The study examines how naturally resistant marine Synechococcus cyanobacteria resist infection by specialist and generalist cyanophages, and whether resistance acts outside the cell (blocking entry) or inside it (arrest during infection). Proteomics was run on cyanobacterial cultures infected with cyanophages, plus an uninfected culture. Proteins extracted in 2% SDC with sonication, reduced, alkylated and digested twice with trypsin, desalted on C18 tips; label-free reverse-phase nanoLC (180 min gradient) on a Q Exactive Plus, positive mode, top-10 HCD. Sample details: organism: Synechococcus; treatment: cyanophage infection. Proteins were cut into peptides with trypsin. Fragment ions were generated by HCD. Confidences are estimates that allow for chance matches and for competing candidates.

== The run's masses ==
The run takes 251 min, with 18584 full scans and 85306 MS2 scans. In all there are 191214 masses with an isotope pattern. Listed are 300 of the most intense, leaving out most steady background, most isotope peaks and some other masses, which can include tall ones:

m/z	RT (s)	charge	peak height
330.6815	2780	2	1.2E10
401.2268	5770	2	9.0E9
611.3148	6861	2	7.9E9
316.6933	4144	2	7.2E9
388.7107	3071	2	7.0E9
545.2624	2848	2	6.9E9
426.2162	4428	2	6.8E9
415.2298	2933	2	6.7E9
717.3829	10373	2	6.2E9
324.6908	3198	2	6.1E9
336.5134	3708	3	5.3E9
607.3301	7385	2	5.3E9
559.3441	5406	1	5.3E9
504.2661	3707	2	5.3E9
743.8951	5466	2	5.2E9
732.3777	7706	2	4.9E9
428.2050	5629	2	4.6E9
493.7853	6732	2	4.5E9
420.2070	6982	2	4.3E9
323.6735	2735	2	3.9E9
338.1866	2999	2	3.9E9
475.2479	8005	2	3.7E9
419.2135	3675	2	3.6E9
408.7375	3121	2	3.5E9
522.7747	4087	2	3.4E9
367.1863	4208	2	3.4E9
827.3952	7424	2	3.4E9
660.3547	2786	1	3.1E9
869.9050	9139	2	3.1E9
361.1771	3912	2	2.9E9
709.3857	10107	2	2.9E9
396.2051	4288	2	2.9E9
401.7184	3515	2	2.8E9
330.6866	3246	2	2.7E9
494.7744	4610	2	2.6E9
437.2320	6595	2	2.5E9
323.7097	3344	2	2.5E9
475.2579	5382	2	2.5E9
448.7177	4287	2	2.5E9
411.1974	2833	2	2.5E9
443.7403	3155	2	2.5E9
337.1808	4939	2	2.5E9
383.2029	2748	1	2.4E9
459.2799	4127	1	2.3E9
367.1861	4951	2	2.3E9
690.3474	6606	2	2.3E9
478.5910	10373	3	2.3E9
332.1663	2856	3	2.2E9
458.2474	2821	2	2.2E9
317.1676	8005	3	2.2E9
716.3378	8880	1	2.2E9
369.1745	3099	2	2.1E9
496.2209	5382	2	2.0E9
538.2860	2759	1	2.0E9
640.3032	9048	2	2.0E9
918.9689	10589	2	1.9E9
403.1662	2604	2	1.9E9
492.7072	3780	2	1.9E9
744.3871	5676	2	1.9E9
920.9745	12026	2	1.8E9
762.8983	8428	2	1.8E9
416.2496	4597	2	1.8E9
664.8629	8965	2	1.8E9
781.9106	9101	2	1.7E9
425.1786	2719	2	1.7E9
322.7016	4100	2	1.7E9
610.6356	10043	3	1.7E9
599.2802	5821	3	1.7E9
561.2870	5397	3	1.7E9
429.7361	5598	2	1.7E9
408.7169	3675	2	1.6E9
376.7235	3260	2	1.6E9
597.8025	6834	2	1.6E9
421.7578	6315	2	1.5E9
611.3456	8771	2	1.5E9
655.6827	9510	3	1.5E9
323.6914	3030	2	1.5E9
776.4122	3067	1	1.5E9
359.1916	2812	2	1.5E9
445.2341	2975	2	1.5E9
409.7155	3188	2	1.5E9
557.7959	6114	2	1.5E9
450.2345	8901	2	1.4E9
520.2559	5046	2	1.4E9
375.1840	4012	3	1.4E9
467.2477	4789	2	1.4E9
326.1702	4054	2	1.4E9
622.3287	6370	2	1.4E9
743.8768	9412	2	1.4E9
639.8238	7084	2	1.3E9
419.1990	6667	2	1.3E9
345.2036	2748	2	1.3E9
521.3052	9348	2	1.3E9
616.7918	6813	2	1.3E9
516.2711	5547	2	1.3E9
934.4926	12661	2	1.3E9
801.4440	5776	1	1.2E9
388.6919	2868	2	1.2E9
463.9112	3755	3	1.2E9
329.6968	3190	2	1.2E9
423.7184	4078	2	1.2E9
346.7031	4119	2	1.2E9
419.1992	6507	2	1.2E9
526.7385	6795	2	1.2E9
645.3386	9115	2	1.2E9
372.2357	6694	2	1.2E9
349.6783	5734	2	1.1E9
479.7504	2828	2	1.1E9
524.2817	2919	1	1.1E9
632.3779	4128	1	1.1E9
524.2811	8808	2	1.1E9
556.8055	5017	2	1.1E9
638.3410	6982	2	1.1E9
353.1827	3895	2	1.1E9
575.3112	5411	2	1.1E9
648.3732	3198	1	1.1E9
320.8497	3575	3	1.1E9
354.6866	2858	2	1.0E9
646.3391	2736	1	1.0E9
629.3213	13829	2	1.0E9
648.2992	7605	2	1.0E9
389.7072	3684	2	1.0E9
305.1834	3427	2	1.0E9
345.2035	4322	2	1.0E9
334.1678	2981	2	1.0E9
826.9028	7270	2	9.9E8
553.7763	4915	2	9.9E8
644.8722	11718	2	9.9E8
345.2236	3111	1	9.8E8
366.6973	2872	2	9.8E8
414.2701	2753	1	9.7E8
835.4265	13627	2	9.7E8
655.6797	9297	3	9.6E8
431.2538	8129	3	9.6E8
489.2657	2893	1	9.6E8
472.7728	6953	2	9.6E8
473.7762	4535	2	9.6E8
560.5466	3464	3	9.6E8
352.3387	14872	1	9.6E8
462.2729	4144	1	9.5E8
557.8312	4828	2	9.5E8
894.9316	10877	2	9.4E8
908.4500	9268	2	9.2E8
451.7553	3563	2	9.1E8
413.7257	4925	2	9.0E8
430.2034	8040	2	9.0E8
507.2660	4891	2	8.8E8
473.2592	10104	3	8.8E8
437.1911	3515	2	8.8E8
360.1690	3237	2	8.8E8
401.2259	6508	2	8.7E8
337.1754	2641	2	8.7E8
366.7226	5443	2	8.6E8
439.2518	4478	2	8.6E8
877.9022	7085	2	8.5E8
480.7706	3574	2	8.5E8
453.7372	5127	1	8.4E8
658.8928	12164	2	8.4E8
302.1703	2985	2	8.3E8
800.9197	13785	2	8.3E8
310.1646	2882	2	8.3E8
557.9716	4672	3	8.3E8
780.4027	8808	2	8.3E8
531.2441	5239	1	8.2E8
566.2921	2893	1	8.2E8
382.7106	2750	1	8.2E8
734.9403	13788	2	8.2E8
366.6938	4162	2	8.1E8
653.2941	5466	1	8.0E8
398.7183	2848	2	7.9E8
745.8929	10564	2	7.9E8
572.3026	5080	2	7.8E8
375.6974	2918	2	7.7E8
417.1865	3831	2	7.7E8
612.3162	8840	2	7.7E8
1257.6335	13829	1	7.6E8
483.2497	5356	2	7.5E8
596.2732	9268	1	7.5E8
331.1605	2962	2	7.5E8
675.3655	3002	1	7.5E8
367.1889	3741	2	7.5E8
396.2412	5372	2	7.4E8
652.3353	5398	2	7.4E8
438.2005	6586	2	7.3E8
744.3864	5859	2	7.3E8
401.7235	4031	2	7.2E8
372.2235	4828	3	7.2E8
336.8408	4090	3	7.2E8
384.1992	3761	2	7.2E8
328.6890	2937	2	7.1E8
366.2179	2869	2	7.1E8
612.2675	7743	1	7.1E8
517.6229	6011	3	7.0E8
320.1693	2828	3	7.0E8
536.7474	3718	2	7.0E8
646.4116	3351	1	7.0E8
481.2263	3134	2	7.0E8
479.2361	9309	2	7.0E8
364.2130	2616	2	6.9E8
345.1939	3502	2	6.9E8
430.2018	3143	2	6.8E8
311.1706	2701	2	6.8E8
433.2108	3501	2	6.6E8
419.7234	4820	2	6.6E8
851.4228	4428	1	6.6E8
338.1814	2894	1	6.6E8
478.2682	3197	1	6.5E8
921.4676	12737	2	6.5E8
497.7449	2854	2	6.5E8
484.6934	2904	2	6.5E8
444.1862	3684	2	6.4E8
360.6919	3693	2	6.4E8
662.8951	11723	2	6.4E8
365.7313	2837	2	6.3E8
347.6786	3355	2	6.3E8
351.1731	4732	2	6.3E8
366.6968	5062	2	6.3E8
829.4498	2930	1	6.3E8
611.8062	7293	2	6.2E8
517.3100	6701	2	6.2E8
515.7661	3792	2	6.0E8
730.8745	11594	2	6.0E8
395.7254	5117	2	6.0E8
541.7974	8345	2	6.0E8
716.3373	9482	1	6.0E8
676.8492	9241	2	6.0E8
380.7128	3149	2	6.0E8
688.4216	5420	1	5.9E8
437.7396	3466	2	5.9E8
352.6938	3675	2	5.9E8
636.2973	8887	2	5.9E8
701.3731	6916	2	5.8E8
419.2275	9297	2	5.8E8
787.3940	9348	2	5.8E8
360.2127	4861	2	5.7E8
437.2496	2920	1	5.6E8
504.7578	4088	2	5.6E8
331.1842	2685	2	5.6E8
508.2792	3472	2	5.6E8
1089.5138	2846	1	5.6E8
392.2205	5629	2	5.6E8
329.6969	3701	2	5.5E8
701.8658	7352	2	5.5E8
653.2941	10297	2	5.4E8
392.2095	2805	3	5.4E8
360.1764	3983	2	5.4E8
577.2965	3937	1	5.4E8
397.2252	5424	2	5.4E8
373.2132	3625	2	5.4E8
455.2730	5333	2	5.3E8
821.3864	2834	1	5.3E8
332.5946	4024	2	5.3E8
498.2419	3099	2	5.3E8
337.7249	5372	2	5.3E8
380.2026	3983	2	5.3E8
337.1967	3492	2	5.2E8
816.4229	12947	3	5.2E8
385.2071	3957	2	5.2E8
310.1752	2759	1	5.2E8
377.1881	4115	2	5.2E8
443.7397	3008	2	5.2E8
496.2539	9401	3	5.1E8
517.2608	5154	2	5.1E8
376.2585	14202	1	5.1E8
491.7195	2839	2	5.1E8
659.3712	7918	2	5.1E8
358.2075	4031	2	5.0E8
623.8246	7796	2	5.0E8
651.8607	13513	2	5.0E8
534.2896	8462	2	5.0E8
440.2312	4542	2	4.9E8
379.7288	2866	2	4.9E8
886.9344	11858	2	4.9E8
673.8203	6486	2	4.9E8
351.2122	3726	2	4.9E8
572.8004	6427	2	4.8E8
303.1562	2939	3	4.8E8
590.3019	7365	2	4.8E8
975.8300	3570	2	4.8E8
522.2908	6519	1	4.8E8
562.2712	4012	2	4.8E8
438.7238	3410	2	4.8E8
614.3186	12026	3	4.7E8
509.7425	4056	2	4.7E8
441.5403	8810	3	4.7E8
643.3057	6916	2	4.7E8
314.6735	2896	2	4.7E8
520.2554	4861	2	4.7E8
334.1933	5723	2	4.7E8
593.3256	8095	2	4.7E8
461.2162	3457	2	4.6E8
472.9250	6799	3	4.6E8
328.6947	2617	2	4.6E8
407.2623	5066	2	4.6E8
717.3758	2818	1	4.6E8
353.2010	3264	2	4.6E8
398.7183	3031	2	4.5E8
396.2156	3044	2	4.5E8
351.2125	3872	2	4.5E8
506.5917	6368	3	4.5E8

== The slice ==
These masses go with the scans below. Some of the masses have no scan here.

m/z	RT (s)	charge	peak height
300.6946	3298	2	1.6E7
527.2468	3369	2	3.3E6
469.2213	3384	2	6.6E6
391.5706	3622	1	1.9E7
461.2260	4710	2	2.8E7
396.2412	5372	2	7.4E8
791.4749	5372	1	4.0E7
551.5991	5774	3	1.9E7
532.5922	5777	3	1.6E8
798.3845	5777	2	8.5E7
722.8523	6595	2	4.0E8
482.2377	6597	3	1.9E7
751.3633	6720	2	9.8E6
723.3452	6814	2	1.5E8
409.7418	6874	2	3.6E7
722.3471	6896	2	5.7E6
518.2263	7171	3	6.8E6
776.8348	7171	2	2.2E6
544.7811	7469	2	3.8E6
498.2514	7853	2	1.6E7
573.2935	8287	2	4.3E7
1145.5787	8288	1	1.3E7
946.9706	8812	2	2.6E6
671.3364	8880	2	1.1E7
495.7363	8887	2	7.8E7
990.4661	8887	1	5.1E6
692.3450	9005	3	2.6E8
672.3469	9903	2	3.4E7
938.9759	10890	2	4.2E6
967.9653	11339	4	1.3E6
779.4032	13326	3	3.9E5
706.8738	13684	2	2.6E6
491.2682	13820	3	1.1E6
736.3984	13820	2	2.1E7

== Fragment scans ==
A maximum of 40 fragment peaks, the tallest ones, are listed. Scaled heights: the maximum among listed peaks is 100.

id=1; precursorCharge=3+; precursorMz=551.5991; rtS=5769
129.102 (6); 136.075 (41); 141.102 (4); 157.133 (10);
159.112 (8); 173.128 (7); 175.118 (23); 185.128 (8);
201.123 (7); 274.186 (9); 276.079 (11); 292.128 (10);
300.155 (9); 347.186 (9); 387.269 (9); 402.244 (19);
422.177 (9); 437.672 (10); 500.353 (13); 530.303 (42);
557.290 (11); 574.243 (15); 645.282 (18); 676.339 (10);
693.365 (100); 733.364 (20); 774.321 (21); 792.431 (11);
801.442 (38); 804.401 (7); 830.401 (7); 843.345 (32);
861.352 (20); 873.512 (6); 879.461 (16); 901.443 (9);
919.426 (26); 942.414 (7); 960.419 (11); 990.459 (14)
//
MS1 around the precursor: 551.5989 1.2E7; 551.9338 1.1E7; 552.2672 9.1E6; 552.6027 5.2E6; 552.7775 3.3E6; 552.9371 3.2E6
Best hit: KE(+57.02)SGDAESVYQQVR (30%); alternatively KESGD(+57.02)AESVYQQVR (20%); alternatively K(+57.02)ESGDAESVYQQVR (15%); alternatively (+57.02)-KESGDAESVYQQVR (5%)
Annotated peaks, taking the likeliest candidate:
y1	175.118
y2	274.186
y3	402.244
y4	530.303
y5	693.365
y5^2	347.186
y6	792.431
y7	879.461
b5	574.243
b6	645.282
b7	774.321
b8	861.352
b9	960.419
y5-NH3	676.339
b8-H2O	843.345
b8-H2O^2	422.177
b9-H2O	942.414
internal YQ	292.128
imm(Y)	136.075

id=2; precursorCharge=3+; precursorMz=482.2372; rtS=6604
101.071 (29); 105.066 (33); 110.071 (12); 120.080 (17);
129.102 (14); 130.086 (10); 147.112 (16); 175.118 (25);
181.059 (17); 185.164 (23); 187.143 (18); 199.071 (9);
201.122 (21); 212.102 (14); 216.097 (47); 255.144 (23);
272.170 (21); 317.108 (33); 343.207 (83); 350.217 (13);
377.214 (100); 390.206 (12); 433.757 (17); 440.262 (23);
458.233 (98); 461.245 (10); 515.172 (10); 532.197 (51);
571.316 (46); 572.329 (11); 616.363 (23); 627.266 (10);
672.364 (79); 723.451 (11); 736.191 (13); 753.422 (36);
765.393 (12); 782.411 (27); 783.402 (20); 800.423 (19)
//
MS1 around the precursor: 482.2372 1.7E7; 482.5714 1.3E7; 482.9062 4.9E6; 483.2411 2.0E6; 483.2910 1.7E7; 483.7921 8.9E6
Best hit: SQSNDLQTLDAPR (99%)
Annotated peaks:
y1	175.118
y2	272.170
y3	343.207
y4	458.233
y5	571.316
y6	672.364
y7	800.423
b2	216.097
b5	532.197
y2-NH3	255.144
y7-H2O	782.411
y7-NH3	783.402
b2-NH3	199.071
b5-NH3	515.172
b6-H2O	627.266
internal SND	317.108
imm(Q)	101.071

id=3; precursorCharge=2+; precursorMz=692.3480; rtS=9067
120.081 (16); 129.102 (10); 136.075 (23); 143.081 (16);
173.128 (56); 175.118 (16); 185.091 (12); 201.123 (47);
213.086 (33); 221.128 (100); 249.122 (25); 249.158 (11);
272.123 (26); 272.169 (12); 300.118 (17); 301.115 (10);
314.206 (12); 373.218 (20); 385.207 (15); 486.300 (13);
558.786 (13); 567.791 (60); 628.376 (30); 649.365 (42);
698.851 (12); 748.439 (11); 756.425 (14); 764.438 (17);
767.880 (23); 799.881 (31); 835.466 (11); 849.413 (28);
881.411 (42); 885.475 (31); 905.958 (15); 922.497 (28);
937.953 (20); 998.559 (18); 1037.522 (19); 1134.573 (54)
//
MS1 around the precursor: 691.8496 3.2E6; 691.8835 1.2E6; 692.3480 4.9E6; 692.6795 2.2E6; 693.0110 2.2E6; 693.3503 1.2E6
Best hit: none found

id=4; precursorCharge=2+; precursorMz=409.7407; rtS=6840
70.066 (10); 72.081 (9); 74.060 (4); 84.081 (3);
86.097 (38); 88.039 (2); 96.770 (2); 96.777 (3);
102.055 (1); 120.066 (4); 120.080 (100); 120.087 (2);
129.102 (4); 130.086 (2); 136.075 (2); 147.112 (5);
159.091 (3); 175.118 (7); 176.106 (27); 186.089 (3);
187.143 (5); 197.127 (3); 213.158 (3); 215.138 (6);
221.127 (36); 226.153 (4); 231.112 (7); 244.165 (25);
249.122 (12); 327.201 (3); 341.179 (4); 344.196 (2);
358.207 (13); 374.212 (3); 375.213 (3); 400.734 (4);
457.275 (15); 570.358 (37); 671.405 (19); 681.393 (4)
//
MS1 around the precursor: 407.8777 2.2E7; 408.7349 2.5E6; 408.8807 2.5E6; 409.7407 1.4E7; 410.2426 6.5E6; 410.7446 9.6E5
Best hit: FTLVNPK (99%)
Annotated peaks:
y1	147.112
y2	244.165
y3	358.207
y4	457.275
y5	570.358
y6	671.405
b2	249.122
y1-H2O	129.102
y1-NH3	130.086
y2-H2O	226.153
y3-NH3	341.179
y6-H2O^2	327.201
b2-H2O	231.112
b3-H2O	344.196
a2	221.127
p-H2O^2	400.734
internal TL-CO	187.143
internal TL-H2O	197.127
internal LV	213.158
internal TL	215.138
imm(P)	70.066
imm(V)	72.081
imm(T)	74.060
imm(K-NH3)	84.081
imm(L/I)	86.097
imm(F)	120.080

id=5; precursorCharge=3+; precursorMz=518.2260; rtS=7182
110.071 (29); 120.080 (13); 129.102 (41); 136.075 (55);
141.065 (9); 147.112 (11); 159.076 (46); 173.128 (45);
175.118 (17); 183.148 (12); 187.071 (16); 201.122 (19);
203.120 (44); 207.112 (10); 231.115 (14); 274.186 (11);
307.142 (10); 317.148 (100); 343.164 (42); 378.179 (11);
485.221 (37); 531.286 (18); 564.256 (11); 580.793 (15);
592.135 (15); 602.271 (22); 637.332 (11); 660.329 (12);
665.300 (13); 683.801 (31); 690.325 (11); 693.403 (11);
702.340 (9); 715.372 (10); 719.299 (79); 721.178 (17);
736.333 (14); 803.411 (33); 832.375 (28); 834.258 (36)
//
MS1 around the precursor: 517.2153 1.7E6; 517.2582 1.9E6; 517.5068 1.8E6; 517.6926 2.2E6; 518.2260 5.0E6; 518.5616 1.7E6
Best hit: DAYSFHGDEGDLAR (99%)
Annotated peaks:
y1	175.118
y5	531.286
y6	660.329
y8	832.375
y9^2	485.221
y11^2	602.271
y12^2	683.801
b2	187.071
a2	159.076
imm(H)	110.071
imm(F)	120.080
imm(Y)	136.075

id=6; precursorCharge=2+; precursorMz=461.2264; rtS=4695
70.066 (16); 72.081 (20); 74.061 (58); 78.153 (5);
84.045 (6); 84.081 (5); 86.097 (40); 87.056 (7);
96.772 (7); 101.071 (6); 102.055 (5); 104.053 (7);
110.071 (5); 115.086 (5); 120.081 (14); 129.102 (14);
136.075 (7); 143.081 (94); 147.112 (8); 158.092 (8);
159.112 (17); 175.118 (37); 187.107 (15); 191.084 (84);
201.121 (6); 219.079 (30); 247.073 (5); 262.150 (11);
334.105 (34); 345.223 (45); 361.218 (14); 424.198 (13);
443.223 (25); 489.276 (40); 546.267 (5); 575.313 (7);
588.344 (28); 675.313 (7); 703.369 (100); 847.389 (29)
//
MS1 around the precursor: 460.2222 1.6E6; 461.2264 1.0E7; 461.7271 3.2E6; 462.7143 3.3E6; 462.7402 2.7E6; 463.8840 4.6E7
Best hit: SMDVQVSR (99%)
Annotated peaks:
y1	175.118
y2	262.150
y3	361.218
y4	489.276
y5	588.344
y6	703.369
b2	219.079
b3	334.105
y1-NH3	158.092
a2	191.084
internal VS-CO	159.112
internal VS	187.107
internal MD	247.073
imm(V)	72.081
imm(Q-NH3)	84.045
imm(Q)	101.071
imm(M)	104.053

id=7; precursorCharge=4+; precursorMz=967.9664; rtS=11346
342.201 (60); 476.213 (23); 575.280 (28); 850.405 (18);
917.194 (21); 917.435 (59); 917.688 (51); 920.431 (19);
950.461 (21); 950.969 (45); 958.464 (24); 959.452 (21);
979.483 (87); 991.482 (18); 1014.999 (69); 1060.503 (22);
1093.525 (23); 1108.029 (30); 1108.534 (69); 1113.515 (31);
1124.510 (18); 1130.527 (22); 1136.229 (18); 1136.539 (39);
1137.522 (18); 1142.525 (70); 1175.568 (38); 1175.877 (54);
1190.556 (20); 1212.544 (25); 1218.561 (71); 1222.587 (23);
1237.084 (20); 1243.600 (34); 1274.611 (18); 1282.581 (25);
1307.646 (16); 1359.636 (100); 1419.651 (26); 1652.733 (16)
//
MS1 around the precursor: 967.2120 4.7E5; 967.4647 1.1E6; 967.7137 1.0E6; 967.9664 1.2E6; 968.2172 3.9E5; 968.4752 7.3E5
Best hit: VIEVSGTNEHVNDGEAWAGPGTLIHSAGFSGLSNDEAK picked at isotope +3 (65%); alternatively VIEVSGTNEHVN(+0.98)DGEAWAGPGTLIHSAGFSGLSNDEAK picked at isotope +2 (10%); alternatively VIEVSGTN(+0.98)EHVNDGEAWAGPGTLIHSAGFSGLSNDEAK picked at isotope +2 (10%)
Annotated peaks, taking the likeliest candidate:
y9	920.431
y11	1124.510
y13	1282.581
y14	1419.651
y19^2	950.969
y20^2	979.483
y21^2	1014.999
y22^2	1108.029
y33^3	1113.515
y34^3	1142.525
y36^3	1218.561
b3	342.201
b21^2	1060.503
y22^2 iso1	1108.534

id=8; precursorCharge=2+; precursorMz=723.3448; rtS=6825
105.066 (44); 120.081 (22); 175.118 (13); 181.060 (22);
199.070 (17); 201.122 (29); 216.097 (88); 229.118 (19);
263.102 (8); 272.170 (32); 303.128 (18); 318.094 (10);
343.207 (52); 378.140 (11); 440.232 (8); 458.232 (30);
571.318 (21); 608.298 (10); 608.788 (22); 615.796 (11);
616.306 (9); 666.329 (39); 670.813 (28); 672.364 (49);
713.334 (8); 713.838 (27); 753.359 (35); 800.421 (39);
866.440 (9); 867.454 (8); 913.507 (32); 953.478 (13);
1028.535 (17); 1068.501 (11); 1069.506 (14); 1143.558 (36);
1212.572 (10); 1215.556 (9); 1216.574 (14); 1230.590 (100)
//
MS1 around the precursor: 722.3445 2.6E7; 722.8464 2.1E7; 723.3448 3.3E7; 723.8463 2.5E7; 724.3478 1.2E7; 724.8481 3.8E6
Against scan 2, the neutral mass is about 0.99 Da heavier. Recurring here: scan 2's b2, y1, y2, y3, y4, y5, y6 and y7.
Best hit: SQSN(+0.98)DLQTLDAPR (99%)
Annotated peaks:
y1	175.118
y2	272.170
y3	343.207
y4	458.232
y5	571.318
y6	672.364
y7	800.421
y8	913.507
y9	1028.535
y10	1143.558
y11	1230.590
y11^2	615.796
b2	216.097
b3	303.128
y11-H2O	1212.572
b2-NH3	199.070
internal DL-CO	201.122
internal DL	229.118
internal SN(+0.98)D	318.094

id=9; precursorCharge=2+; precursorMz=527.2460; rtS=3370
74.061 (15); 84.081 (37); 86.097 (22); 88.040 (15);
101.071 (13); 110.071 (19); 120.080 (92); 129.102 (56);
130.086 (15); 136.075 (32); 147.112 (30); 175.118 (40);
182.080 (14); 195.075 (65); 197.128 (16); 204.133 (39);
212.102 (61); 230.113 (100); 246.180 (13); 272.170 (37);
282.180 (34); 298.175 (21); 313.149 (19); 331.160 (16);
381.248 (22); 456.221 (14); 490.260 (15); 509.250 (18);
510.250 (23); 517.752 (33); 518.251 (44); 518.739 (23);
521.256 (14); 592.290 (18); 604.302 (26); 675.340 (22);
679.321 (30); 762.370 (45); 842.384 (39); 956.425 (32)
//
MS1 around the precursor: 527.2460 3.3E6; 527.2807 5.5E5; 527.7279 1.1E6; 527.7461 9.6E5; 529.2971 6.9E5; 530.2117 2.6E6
Best hit: PNYSATSEGK (99%)
Annotated peaks:
y1	147.112
y2	204.133
y5	521.256
y6	592.290
y7	679.321
y8	842.384
y9	956.425
b2	212.102
y1-H2O	129.102
y1-NH3	130.086
y7-H2O^2	331.160
b2-NH3	195.075
imm(T)	74.061
imm(K-NH3)	84.081
imm(Y)	136.075

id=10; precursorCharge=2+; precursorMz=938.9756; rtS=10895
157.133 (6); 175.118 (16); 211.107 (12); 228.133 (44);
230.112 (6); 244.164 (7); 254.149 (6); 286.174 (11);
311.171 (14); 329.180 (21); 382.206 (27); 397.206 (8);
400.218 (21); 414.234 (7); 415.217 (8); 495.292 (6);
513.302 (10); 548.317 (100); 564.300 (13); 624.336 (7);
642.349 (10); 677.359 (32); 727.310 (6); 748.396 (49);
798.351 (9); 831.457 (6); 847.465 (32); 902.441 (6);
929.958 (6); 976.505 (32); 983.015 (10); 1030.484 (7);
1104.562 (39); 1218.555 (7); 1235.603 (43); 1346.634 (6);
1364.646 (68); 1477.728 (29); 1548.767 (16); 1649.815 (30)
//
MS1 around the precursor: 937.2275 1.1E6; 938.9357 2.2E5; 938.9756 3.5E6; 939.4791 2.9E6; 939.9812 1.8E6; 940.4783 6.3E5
Best hit: VQTAIEMQEVAEPYIR (99%)
Annotated peaks:
y1	175.118
y4	548.317
y5	677.359
y6	748.396
y7	847.465
y8	976.505
y9	1104.562
y10	1235.603
y11	1364.646
y12	1477.728
y13	1548.767
y14	1649.815
b2	228.133
b3	329.180
b4	400.218
b5	513.302
b6	642.349
b9	1030.484
y11-H2O	1346.634
b2-NH3	211.107
b3-H2O	311.171
b4-H2O	382.206
b5-H2O	495.292
b6-H2O	624.336
internal QT	230.112
internal TAI	286.174
internal VAEP	397.206
internal QTAI	414.234
internal TAIE	415.217

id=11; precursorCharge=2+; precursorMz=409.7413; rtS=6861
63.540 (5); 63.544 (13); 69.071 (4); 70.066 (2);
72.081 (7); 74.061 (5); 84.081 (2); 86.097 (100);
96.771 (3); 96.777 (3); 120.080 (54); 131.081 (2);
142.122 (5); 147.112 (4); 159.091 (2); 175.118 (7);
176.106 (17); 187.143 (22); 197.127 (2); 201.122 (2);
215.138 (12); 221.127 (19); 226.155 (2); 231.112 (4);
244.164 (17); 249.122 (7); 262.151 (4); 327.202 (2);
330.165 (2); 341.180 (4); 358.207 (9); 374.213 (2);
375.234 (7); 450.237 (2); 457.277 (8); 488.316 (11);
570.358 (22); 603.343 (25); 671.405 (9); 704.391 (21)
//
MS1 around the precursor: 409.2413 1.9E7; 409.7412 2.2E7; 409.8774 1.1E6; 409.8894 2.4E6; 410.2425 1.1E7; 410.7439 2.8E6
Same precursor as scan 4 and at about the same time. Recurring here: that scan's b2, y1, y2, y3, y4, y5 and y6.
Best hit: FTLVNPK (98%)
Annotated peaks:
y1	147.112
y2	244.164
y3	358.207
y4	457.277
y5	570.358
y6	671.405
b2	249.122
y2-H2O	226.155
y3-NH3	341.180
y6-H2O^2	327.202
b2-H2O	231.112
a2	221.127
internal TL-CO	187.143
internal TL-H2O	197.127
internal TL	215.138
imm(P)	70.066
imm(V)	72.081
imm(T)	74.061
imm(K-NH3)	84.081
imm(L/I)	86.097
imm(F)	120.080

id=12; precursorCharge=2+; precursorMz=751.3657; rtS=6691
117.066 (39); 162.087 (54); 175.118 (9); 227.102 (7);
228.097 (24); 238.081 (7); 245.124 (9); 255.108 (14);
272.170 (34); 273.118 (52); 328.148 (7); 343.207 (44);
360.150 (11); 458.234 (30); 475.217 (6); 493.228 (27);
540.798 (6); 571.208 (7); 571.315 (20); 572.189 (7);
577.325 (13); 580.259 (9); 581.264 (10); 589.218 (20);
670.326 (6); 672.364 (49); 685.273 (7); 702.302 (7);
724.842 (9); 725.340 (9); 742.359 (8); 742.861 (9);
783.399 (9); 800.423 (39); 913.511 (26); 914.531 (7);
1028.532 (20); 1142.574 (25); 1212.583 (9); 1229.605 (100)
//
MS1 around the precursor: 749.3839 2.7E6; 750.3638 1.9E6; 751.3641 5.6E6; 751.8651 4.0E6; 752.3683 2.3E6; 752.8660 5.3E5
Against scan 2, this peptide measures about 57.03 Da heavier. Shared peaks include scan 2's y1, y2, y3, y4, y5, y6 and y7. Shifted by that mass: scan 2's b2 to 273.118, b5 to 589.218.
Best hit: (+57.02)-SQSNDLQTLDAPR (60%)
Annotated peaks:
y1	175.118
y2	272.170
y3	343.207
y4	458.234
y5	571.315
y6	672.364
y7	800.423
y8	913.511
y9	1028.532
y10	1142.574
y11	1229.605
b2	273.118
b3	360.150
b5	589.218
b6	702.302
y7-NH3	783.399
y11-NH3	1212.583
y12-H2O^2	670.326
b2-H2O	255.108
b5-H2O	571.208
b5-NH3	572.189
b6-NH3	685.273
a1	117.066
a2	245.124
p-H2O^2	742.359
p-H2O^2 iso1	742.861

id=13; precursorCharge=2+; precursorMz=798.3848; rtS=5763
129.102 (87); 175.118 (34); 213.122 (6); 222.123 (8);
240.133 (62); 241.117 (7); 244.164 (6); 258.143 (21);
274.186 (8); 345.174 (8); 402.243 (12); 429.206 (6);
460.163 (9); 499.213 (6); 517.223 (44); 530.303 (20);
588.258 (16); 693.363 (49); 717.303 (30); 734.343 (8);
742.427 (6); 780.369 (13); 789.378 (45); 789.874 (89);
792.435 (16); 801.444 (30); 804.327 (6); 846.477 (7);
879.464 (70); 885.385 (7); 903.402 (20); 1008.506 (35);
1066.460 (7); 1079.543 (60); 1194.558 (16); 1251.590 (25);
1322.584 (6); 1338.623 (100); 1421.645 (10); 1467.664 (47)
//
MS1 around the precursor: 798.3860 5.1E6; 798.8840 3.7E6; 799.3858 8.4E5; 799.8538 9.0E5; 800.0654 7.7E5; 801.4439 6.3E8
Best hit: KESGDAESVYQQVR (99%)
Annotated peaks:
y1	175.118
y2	274.186
y3	402.243
y4	530.303
y5	693.363
y6	792.435
y7	879.464
y8	1008.506
y9	1079.543
y11	1251.590
y12	1338.623
y13	1467.664
y13^2	734.343
b2	258.143
b3	345.174
b5	517.223
b6	588.258
b7	717.303
b8	804.327
b9	903.402
b10	1066.460
b12	1322.584
b13	1421.645
b2-H2O	240.133
b2-NH3	241.117
b5-H2O	499.213
b9-H2O	885.385
p-H2O^2	789.378
p-NH3^2	789.874

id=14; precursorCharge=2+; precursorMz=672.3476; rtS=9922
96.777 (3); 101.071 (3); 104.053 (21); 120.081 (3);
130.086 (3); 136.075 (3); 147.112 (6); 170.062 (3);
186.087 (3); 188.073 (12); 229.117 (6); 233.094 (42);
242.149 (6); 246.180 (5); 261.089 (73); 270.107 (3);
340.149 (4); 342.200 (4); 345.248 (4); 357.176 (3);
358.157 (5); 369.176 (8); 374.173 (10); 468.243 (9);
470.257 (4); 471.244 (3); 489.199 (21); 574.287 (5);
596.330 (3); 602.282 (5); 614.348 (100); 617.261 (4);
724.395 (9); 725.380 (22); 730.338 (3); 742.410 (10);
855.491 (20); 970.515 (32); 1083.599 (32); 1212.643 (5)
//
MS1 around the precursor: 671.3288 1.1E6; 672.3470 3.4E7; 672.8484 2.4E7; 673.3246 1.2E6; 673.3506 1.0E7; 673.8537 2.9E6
Best hit: MELDLQPGDVVK (99%)
Annotated peaks:
y1	147.112
y2	246.180
y3	345.248
y6	614.348
y7	742.410
y8	855.491
y9	970.515
y10	1083.599
y11	1212.643
b2	261.089
b3	374.173
b4	489.199
b5	602.282
b6	730.338
y1-NH3	130.086
y7-H2O	724.395
y7-NH3	725.380
a2	233.094
a5	574.287
internal LD	229.117
internal LQ	242.149
internal PGD	270.107
internal ELD-H2O	340.149
internal LDL	342.200
internal DLQ	357.176
internal ELD	358.157
internal PGDV	369.176
internal PGDVV	468.243
internal LDLQ	470.257
internal ELDL	471.244
imm(Q)	101.071
imm(M)	104.053

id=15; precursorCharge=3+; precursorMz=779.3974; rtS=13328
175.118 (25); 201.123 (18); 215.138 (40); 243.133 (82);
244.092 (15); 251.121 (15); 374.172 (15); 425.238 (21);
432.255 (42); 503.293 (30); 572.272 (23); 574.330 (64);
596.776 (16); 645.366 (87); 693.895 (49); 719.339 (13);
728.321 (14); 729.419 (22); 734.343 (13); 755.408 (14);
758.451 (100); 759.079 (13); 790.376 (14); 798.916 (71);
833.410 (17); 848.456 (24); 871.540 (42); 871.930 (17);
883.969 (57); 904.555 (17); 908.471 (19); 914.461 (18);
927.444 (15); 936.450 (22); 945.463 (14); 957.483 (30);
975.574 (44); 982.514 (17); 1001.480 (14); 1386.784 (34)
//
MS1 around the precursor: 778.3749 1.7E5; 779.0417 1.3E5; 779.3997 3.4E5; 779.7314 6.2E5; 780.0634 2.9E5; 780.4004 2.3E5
Best hit: LEK(+57.02)LDSGNYDC(+57.02)LILAAAGLSR (55%); alternatively LEKLD(+57.02)SGNYDC(+57.02)LILAAAGLSR (10%)
Annotated peaks, taking the likeliest candidate:
y1	175.118
y4	432.255
y5	503.293
y6	574.330
y7	645.366
y8	758.451
y9	871.540
b2	243.133
b8	914.461
b10^2	596.776
a2	215.138
internal LS	201.123

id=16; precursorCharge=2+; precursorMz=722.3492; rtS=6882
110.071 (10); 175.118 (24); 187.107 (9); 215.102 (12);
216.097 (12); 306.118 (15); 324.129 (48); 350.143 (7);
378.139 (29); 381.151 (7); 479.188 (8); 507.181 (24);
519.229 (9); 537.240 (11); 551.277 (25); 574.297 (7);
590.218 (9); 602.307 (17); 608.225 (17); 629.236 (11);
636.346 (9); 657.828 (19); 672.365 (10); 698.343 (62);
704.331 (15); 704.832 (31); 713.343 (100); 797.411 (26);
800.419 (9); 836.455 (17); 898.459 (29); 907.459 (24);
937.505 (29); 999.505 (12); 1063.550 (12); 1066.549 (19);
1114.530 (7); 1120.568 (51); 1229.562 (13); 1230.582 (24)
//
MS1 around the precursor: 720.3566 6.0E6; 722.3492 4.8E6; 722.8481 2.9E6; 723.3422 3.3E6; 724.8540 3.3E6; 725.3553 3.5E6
Best hit: EH(+57.02)GGVSVFGGVGER (35%)
Annotated peaks:
y1	175.118
y6	574.297
y9	907.459
y11	1063.550
y12	1120.568
y13^2	657.828
b2	324.129
b3	381.151
b5	537.240
y7-NH3	704.331
b2-H2O	306.118
b5-H2O	519.229
p-H2O^2	713.343
internal VS	187.107
imm(H)	110.071

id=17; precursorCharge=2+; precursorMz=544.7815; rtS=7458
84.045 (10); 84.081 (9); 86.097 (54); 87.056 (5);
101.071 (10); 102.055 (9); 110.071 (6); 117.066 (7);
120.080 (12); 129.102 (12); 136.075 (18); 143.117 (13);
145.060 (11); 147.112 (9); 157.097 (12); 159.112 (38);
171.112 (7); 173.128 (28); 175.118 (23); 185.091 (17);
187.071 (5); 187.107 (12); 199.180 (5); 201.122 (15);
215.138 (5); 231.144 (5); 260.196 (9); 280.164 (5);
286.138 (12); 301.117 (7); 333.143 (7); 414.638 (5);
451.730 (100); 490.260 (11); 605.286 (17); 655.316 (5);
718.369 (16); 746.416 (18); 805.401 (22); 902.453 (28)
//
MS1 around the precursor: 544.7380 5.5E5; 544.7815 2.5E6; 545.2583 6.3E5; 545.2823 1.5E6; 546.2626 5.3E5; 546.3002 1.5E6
Best hit: SVPSIDSIDR (99%)
Annotated peaks:
y1	175.118
y4	490.260
y5	605.286
y6	718.369
y7	805.401
y8	902.453
y8^2	451.730
b2	187.107
a2	159.112
internal PS-CO	157.097
internal SI-CO	173.128
internal PS	185.091
internal SI	201.122
imm(L/I)	86.097

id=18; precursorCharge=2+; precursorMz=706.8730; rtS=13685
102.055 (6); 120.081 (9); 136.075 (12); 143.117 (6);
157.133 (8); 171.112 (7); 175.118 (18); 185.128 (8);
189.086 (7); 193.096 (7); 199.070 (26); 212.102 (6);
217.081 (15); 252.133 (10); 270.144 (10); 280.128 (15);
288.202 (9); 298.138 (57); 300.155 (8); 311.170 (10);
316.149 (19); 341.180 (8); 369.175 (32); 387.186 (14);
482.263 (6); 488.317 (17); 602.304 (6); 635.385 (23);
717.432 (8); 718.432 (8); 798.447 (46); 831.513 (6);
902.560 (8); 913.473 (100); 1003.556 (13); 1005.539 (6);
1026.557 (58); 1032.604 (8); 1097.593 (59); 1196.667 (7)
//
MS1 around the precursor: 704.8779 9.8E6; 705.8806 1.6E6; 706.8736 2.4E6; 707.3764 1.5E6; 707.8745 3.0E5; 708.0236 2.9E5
Best hit: ESVALAPVQ(+0.98)ERGR (25%); alternatively ESAVLAPVQER(+0.98)GR (10%); alternatively ESAVLAPVQ(+0.98)ERGR (10%)
Annotated peaks, taking the likeliest candidate:
y1	175.118
y8	913.473
y9	1026.557
y10	1097.593
y11	1196.667
b2	217.081
b3	316.149
b4	387.186
b2-H2O	199.070
b3-H2O	298.138
b4-H2O	369.175
b5-H2O	482.263
a1	102.055
a2	189.086
internal VA-CO	143.117
internal AL-CO	157.133
internal VA	171.112
internal AL	185.128

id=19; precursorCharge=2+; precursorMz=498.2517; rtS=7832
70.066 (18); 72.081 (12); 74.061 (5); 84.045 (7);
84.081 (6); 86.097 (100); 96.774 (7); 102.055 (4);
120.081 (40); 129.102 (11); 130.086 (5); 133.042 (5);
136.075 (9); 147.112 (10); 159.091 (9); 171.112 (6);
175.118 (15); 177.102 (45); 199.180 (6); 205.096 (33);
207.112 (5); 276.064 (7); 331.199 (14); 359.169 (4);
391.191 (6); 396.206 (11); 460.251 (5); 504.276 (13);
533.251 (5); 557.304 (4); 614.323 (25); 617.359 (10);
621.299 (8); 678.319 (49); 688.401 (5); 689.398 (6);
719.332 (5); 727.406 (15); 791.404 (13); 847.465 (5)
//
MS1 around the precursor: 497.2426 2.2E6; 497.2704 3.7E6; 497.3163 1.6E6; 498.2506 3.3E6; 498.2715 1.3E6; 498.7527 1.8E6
Best hit: GFLGGM(+15.99)LER (99%)
Annotated peaks:
y1	175.118
y5	621.299
y6	678.319
y7	791.404
y7^2	396.206
b2	205.096
y5-CH4SO	557.304
y6-CH4SO	614.323
y7-CH4SO	727.406
a2	177.102
internal LG	171.112
imm(E-H2O)	84.045
imm(L/I)	86.097
imm(E)	102.055
imm(F)	120.081

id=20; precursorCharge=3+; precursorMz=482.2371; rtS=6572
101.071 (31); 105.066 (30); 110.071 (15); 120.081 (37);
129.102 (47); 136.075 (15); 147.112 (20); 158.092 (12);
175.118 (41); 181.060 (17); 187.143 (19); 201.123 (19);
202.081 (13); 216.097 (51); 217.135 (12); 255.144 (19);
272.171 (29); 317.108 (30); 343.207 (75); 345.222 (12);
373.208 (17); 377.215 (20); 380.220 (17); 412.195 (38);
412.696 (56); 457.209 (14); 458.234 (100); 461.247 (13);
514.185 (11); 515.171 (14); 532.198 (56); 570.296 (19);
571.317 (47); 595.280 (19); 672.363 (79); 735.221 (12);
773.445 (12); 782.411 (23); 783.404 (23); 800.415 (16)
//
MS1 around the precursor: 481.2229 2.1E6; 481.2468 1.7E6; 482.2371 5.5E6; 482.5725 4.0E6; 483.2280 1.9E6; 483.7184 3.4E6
Same precursor as scan 2. The peaks in common include scan 2's b5, y1, y2, y3, y4, y5, y6 and y7.
Best hit: SQSNDLQTLDAPR (99%)
Annotated peaks:
y1	175.118
y2	272.171
y3	343.207
y4	458.234
y5	571.317
y6	672.363
y7	800.415
b2	216.097
b5	532.198
y1-NH3	158.092
y2-NH3	255.144
y7-H2O	782.411
y7-NH3	783.404
b5-H2O	514.185
b5-NH3	515.171
internal SN	202.081
internal SND	317.108
imm(Q)	101.071

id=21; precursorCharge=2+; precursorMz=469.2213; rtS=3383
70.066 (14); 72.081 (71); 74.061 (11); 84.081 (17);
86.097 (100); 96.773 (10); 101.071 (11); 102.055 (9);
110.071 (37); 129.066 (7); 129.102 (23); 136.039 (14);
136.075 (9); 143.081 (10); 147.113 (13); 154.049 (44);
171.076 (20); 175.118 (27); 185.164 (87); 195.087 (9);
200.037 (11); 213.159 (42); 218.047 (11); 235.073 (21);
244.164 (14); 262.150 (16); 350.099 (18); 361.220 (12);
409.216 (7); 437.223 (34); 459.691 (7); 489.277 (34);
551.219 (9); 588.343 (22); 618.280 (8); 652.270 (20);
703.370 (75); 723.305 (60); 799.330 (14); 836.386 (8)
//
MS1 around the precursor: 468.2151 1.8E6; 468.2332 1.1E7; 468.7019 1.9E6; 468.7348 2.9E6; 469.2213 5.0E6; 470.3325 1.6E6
Compared with scan 6, this peptide measures about 15.99 Da heavier. The peaks in common include that scan's y1, y2, y3, y4, y5 and y6. Shifted by that mass: that scan's b2 to 235.073, b3 to 350.099.
Best hit: SM(+15.99)DVQVSR (99%)
Annotated peaks:
y1	175.118
y2	262.150
y3	361.220
y4	489.277
y5	588.343
y6	703.370
b2	235.073
b3	350.099
b2-CH4SO	171.076
p-CH4SO^2	437.223
imm(V)	72.081
imm(Q)	101.071

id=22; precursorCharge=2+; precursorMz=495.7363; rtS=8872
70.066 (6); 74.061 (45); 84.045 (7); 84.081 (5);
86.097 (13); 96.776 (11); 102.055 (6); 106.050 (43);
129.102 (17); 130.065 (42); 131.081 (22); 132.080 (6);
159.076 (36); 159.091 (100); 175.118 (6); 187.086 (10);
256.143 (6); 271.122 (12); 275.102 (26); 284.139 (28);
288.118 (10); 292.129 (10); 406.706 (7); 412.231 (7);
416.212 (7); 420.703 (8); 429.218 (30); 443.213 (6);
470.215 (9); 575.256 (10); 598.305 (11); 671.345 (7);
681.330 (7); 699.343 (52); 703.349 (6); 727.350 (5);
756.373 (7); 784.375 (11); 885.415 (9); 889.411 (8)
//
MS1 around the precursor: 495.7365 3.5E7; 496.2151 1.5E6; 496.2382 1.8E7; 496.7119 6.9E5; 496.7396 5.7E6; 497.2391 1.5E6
Best hit: TGEKPWWS (99%)
Annotated peaks:
y1	106.050
y2	292.129
y4	575.256
y5	703.349
y7	889.411
b2	159.076
b3	288.118
b4	416.212
b6	699.343
b7	885.415
b7^2	443.213
b6-H2O	681.330
a1	74.061
a2	131.081
a6	671.345
internal PW-CO	256.143
internal PW	284.139
internal KPW	412.231
internal PWW	470.215
imm(P)	70.066
imm(E-H2O)	84.045
imm(K-NH3)	84.081
imm(E)	102.055
imm(W)	159.091

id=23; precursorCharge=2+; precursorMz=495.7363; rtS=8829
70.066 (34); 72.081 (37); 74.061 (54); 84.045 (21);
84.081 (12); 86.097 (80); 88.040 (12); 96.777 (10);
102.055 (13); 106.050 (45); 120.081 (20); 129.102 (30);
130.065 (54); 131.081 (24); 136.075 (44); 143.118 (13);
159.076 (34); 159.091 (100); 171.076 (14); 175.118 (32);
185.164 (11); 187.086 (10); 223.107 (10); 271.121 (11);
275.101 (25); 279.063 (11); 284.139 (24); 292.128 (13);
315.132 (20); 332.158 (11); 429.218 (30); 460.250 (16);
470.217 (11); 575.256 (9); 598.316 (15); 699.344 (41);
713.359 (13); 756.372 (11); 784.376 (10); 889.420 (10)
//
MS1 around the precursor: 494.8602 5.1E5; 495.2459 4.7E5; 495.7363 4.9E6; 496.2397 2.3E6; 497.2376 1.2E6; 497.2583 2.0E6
Same precursor as scan 22. Recurring here: that scan's b2, b6, y1, y2, y4 and y7.
Best hit: TGEKPWWS (99%)
Annotated peaks:
y1	106.050
y2	292.128
y4	575.256
y7	889.420
b2	159.076
b6	699.344
y1-H2O	88.040
a1	74.061
a2	131.081
internal PWW	470.217
imm(P)	70.066
imm(E-H2O)	84.045
imm(K-NH3)	84.081
imm(E)	102.055
imm(W)	159.091

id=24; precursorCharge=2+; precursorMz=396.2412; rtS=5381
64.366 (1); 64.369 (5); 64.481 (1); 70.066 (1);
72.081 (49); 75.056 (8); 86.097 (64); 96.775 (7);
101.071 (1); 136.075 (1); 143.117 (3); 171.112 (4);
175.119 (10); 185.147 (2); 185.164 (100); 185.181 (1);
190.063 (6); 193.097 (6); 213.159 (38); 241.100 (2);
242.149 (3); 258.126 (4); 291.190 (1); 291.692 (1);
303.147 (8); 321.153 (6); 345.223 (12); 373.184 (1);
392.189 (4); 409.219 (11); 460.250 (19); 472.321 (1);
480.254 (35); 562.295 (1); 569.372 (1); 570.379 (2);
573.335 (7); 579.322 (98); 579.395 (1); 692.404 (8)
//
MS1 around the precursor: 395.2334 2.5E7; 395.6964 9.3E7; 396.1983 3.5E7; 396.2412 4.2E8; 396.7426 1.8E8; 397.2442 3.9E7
Best hit: VIVAAYR (99%)
Annotated peaks:
y1	175.119
y3	409.219
y4	480.254
y5	579.322
y6	692.404
b2	213.159
y2-NH3	321.153
y3-NH3	392.189
y5-NH3	562.295
a2	185.164
internal VA-CO	143.117
internal VA	171.112
internal VAA	242.149
imm(V)	72.081
imm(L/I)	86.097
imm(Y)	136.075

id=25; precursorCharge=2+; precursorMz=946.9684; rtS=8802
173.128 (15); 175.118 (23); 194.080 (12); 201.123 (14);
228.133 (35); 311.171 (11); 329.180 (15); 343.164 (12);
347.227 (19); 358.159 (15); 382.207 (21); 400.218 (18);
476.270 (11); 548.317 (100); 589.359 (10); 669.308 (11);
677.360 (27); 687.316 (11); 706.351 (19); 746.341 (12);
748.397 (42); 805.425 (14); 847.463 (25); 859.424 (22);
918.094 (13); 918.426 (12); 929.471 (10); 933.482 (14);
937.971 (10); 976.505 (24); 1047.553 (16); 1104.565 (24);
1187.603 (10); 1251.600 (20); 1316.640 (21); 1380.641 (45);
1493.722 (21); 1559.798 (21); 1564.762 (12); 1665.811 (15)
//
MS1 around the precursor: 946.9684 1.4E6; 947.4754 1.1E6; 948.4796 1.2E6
Relative to scan 10, this peptide measures about 15.99 Da heavier. Shared peaks include that scan's b4, y1, y4, y5, y6, y7, y8 and y9. Moved by the same mass: scan 10's y10 to 1251.600, y11 to 1380.641, y12 to 1493.722, y13 to 1564.762, y14 to 1665.811.
Best hit: VQTAIEM(+15.99)QEVAEPYIR (99%)
Annotated peaks:
y1	175.118
y4	548.317
y5	677.360
y6	748.397
y7	847.463
y8	976.505
y9	1104.565
y10	1251.600
y11	1380.641
y12	1493.722
y13	1564.762
y14	1665.811
b2	228.133
b3	329.180
b4	400.218
y10-CH4SO	1187.603
y11-CH4SO	1316.640
b3-H2O	311.171
b4-H2O	382.207
p-H2O^2	937.971

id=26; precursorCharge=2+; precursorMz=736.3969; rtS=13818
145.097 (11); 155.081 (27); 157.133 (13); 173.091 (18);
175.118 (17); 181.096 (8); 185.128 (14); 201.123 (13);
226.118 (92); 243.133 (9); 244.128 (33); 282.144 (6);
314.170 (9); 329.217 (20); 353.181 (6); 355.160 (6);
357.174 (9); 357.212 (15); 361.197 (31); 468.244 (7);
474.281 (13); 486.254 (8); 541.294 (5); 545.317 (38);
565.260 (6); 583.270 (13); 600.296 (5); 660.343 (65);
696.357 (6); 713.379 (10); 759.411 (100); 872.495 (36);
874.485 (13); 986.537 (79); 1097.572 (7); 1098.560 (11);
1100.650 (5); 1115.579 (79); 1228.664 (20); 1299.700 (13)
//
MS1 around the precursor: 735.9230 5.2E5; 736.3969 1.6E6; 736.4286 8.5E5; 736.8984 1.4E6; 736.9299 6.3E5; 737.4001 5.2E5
Best hit: ATALENLVDAIWR (99%)
Annotated peaks:
y1	175.118
y2	361.197
y3	474.281
y4	545.317
y5	660.343
y6	759.411
y7	872.495
y8	986.537
y9	1115.579
y10	1228.664
y11	1299.700
b2	173.091
b3	244.128
b4	357.212
b5	486.254
b6	600.296
b7	713.379
y9-H2O	1097.572
y9-NH3	1098.560
b2-H2O	155.081
b3-H2O	226.118
b5-H2O	468.244
b6-NH3	583.270
b7-NH3	696.357
a2	145.097
a4	329.217
internal AL-CO	157.133
internal AL	185.128
internal LE	243.133
internal ALE	314.170
internal LEN	357.174

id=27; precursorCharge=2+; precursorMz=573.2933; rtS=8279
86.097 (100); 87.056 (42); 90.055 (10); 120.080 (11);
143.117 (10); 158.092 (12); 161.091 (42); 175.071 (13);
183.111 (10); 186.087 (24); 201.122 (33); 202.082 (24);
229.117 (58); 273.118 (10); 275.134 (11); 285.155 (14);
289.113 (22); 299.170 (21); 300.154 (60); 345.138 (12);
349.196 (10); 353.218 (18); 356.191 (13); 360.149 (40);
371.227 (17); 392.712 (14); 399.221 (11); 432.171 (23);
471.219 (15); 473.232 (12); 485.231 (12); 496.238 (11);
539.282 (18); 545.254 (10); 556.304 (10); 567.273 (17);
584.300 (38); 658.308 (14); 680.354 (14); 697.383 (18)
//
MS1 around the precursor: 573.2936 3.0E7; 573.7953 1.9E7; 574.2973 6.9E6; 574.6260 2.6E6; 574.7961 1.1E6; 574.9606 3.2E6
Best hit: LDAVNALSSNAA (99%)
Annotated peaks:
y1	90.055
y2	161.091
y3	275.134
b2	229.117
b3	300.154
b4	399.221
b6	584.300
b7	697.383
y4-NH3	345.138
y5-NH3	432.171
y6-NH3	545.254
b5-NH3	496.238
b6-NH3	567.273
b7-NH3	680.354
a2	201.122
a4	371.227
a6	556.304
internal NA-CO	158.092
internal SS	175.071
internal NA	186.087
internal SN	202.082
internal SNA	273.118
internal AVN	285.155
internal SSN	289.113
internal NAL	299.170
internal AVNA	356.191
internal SSNA	360.149
imm(L/I)	86.097
imm(N)	87.056

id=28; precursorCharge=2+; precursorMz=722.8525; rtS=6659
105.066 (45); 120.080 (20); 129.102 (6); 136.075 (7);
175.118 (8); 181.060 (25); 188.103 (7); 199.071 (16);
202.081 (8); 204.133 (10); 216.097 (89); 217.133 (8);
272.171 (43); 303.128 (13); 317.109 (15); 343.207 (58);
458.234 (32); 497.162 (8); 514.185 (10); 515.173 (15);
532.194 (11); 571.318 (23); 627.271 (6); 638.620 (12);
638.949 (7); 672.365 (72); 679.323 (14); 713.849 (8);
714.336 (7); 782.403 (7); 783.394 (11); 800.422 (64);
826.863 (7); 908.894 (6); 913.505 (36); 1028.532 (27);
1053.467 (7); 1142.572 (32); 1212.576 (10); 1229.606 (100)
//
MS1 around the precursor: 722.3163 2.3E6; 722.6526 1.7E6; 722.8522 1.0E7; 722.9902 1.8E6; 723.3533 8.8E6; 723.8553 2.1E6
Same neutral mass as scan 2, at another charge. The peaks in common include that scan's b5, y1, y2, y3, y4, y5, y6 and y7.
Best hit: SQSNDLQTLDAPR (99%)
Annotated peaks:
y1	175.118
y2	272.171
y3	343.207
y4	458.234
y5	571.318
y6	672.365
y7	800.422
y8	913.505
y9	1028.532
y10	1142.572
y11	1229.606
b2	216.097
b3	303.128
b5	532.194
y7-NH3	783.394
y11-NH3	1212.576
b2-NH3	199.071
b5-H2O	514.185
b5-NH3	515.173
b6-H2O	627.271
a2	188.103
p-H2O^2	713.849
p-NH3^2	714.336
internal SN	202.081
internal SND	317.109

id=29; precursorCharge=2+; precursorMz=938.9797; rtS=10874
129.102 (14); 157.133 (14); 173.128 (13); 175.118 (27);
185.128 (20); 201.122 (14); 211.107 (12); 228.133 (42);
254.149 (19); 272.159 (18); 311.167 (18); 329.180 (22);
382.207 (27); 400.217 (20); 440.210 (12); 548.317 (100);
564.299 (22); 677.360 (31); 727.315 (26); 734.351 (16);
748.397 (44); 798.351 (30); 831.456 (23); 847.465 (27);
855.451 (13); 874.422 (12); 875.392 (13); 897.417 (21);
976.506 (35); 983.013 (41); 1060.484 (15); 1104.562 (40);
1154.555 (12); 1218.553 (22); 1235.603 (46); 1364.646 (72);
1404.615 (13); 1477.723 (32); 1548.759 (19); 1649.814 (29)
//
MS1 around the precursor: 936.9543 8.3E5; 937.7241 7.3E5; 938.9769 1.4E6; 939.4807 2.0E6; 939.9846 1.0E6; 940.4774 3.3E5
Same precursor as scan 10 and at about the same time. Recurring here: that scan's y7, y8, y9, y10, y11, y12, y13 and y14.
Best hit: VQTAIEMQEVAEPYIR (99%)
Annotated peaks:
y1	175.118
y4	548.317
y5	677.360
y6	748.397
y7	847.465
y8	976.506
y9	1104.562
y10	1235.603
y11	1364.646
y12	1477.723
y13	1548.759
y14	1649.814
b2	228.133
b3	329.180
b4	400.217
b2-NH3	211.107
b3-H2O	311.167
b4-H2O	382.207
internal AI-CO	157.133
internal AI	185.128

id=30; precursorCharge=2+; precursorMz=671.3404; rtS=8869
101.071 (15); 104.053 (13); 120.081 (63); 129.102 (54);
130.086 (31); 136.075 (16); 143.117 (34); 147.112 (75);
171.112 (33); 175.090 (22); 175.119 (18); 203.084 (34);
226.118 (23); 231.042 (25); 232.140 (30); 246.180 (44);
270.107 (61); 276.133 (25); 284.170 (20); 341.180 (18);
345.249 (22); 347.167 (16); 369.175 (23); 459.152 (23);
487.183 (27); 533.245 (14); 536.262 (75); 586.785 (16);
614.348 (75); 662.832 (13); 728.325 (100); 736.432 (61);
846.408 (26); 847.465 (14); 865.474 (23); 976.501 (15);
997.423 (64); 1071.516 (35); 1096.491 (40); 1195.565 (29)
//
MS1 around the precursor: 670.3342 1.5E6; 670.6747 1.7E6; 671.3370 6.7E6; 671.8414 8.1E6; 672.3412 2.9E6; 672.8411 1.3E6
Best hit: M(+15.99)ELD(-18.01)LQPGDVVK (20%); alternatively M(+15.99)E(-18.01)LDLQPGDVVK (20%)
Annotated peaks, taking the likeliest candidate:
y1	147.112
y2	246.180
y3	345.249
y6	614.348
b4	487.183
b6	728.325
b9	997.423
b10	1096.491
b11	1195.565
y1-H2O	129.102
y1-NH3	130.086
internal PGD	270.107
internal PGDV	369.175
imm(Q)	101.071
imm(M)	104.053

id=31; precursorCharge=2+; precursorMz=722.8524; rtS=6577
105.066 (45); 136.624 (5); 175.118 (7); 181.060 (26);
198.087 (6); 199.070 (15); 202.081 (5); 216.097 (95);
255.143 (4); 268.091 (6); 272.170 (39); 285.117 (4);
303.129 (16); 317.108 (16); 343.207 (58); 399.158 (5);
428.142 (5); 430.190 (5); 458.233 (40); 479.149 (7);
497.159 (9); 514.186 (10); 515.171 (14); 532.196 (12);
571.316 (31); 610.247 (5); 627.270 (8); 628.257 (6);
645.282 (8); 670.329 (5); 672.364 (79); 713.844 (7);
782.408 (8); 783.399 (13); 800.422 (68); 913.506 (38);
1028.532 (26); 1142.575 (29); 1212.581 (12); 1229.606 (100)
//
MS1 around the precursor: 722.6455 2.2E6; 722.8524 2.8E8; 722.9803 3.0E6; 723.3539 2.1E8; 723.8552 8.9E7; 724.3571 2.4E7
Same precursor as scan 28. The peaks in common include that scan's y4, y5, y6, y7, y8, y9, y10 and y11.
Best hit: SQSNDLQTLDAPR (99%)
Annotated peaks:
y1	175.118
y2	272.170
y3	343.207
y4	458.233
y5	571.316
y6	672.364
y7	800.422
y8	913.506
y9	1028.532
y10	1142.575
y11	1229.606
b2	216.097
b3	303.129
b5	532.196
b6	645.282
y2-NH3	255.143
y7-H2O	782.408
y7-NH3	783.399
y11-NH3	1212.581
y12-H2O^2	670.329
b2-H2O	198.087
b2-NH3	199.070
b3-H2O	285.117
b4-H2O	399.158
b5-H2O	514.186
b5-NH3	515.171
b6-H2O	627.270
b6-NH3	628.257
p-H2O^2	713.844
internal SN	202.081
internal SND	317.108
internal SNDL	430.190

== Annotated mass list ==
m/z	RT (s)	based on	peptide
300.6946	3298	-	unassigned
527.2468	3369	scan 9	PNYSATSEGK
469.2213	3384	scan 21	SM(+15.99)DVQVSR
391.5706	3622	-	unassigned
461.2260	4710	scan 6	SMDVQVSR
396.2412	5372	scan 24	VIVAAYR
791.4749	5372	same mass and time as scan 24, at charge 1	VIVAAYR
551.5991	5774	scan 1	KE(+57.02)SGDAESVYQQVR (only a guess)
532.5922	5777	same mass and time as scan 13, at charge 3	KESGDAESVYQQVR
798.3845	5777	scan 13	KESGDAESVYQQVR
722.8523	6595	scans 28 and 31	SQSNDLQTLDAPR
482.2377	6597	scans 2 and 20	SQSNDLQTLDAPR
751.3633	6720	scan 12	(+57.02)-SQSNDLQTLDAPR (uncertain)
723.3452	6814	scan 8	SQSN(+0.98)DLQTLDAPR
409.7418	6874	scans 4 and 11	FTLVNPK
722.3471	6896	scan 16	EH(+57.02)GGVSVFGGVGER (only a guess)
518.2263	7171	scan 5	DAYSFHGDEGDLAR
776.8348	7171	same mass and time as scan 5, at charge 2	DAYSFHGDEGDLAR
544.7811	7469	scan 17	SVPSIDSIDR
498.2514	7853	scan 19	GFLGGM(+15.99)LER
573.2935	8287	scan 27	LDAVNALSSNAA
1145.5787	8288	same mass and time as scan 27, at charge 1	LDAVNALSSNAA
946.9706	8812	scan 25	VQTAIEM(+15.99)QEVAEPYIR
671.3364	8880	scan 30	M(+15.99)ELD(-18.01)LQPGDVVK (only a guess)
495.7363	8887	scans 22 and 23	TGEKPWWS
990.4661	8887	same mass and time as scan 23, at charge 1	TGEKPWWS
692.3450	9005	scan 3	unassigned
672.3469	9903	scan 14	MELDLQPGDVVK
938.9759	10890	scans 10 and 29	VQTAIEMQEVAEPYIR
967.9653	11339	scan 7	VIEVSGTNEHVNDGEAWAGPGTLIHSAGFSGLSNDEAK picked at isotope +3 (uncertain)
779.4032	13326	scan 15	LEK(+57.02)LDSGNYDC(+57.02)LILAAAGLSR (uncertain)
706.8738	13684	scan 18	ESVALAPVQ(+0.98)ERGR (only a guess)
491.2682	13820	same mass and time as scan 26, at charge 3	ATALENLVDAIWR
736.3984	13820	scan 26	ATALENLVDAIWR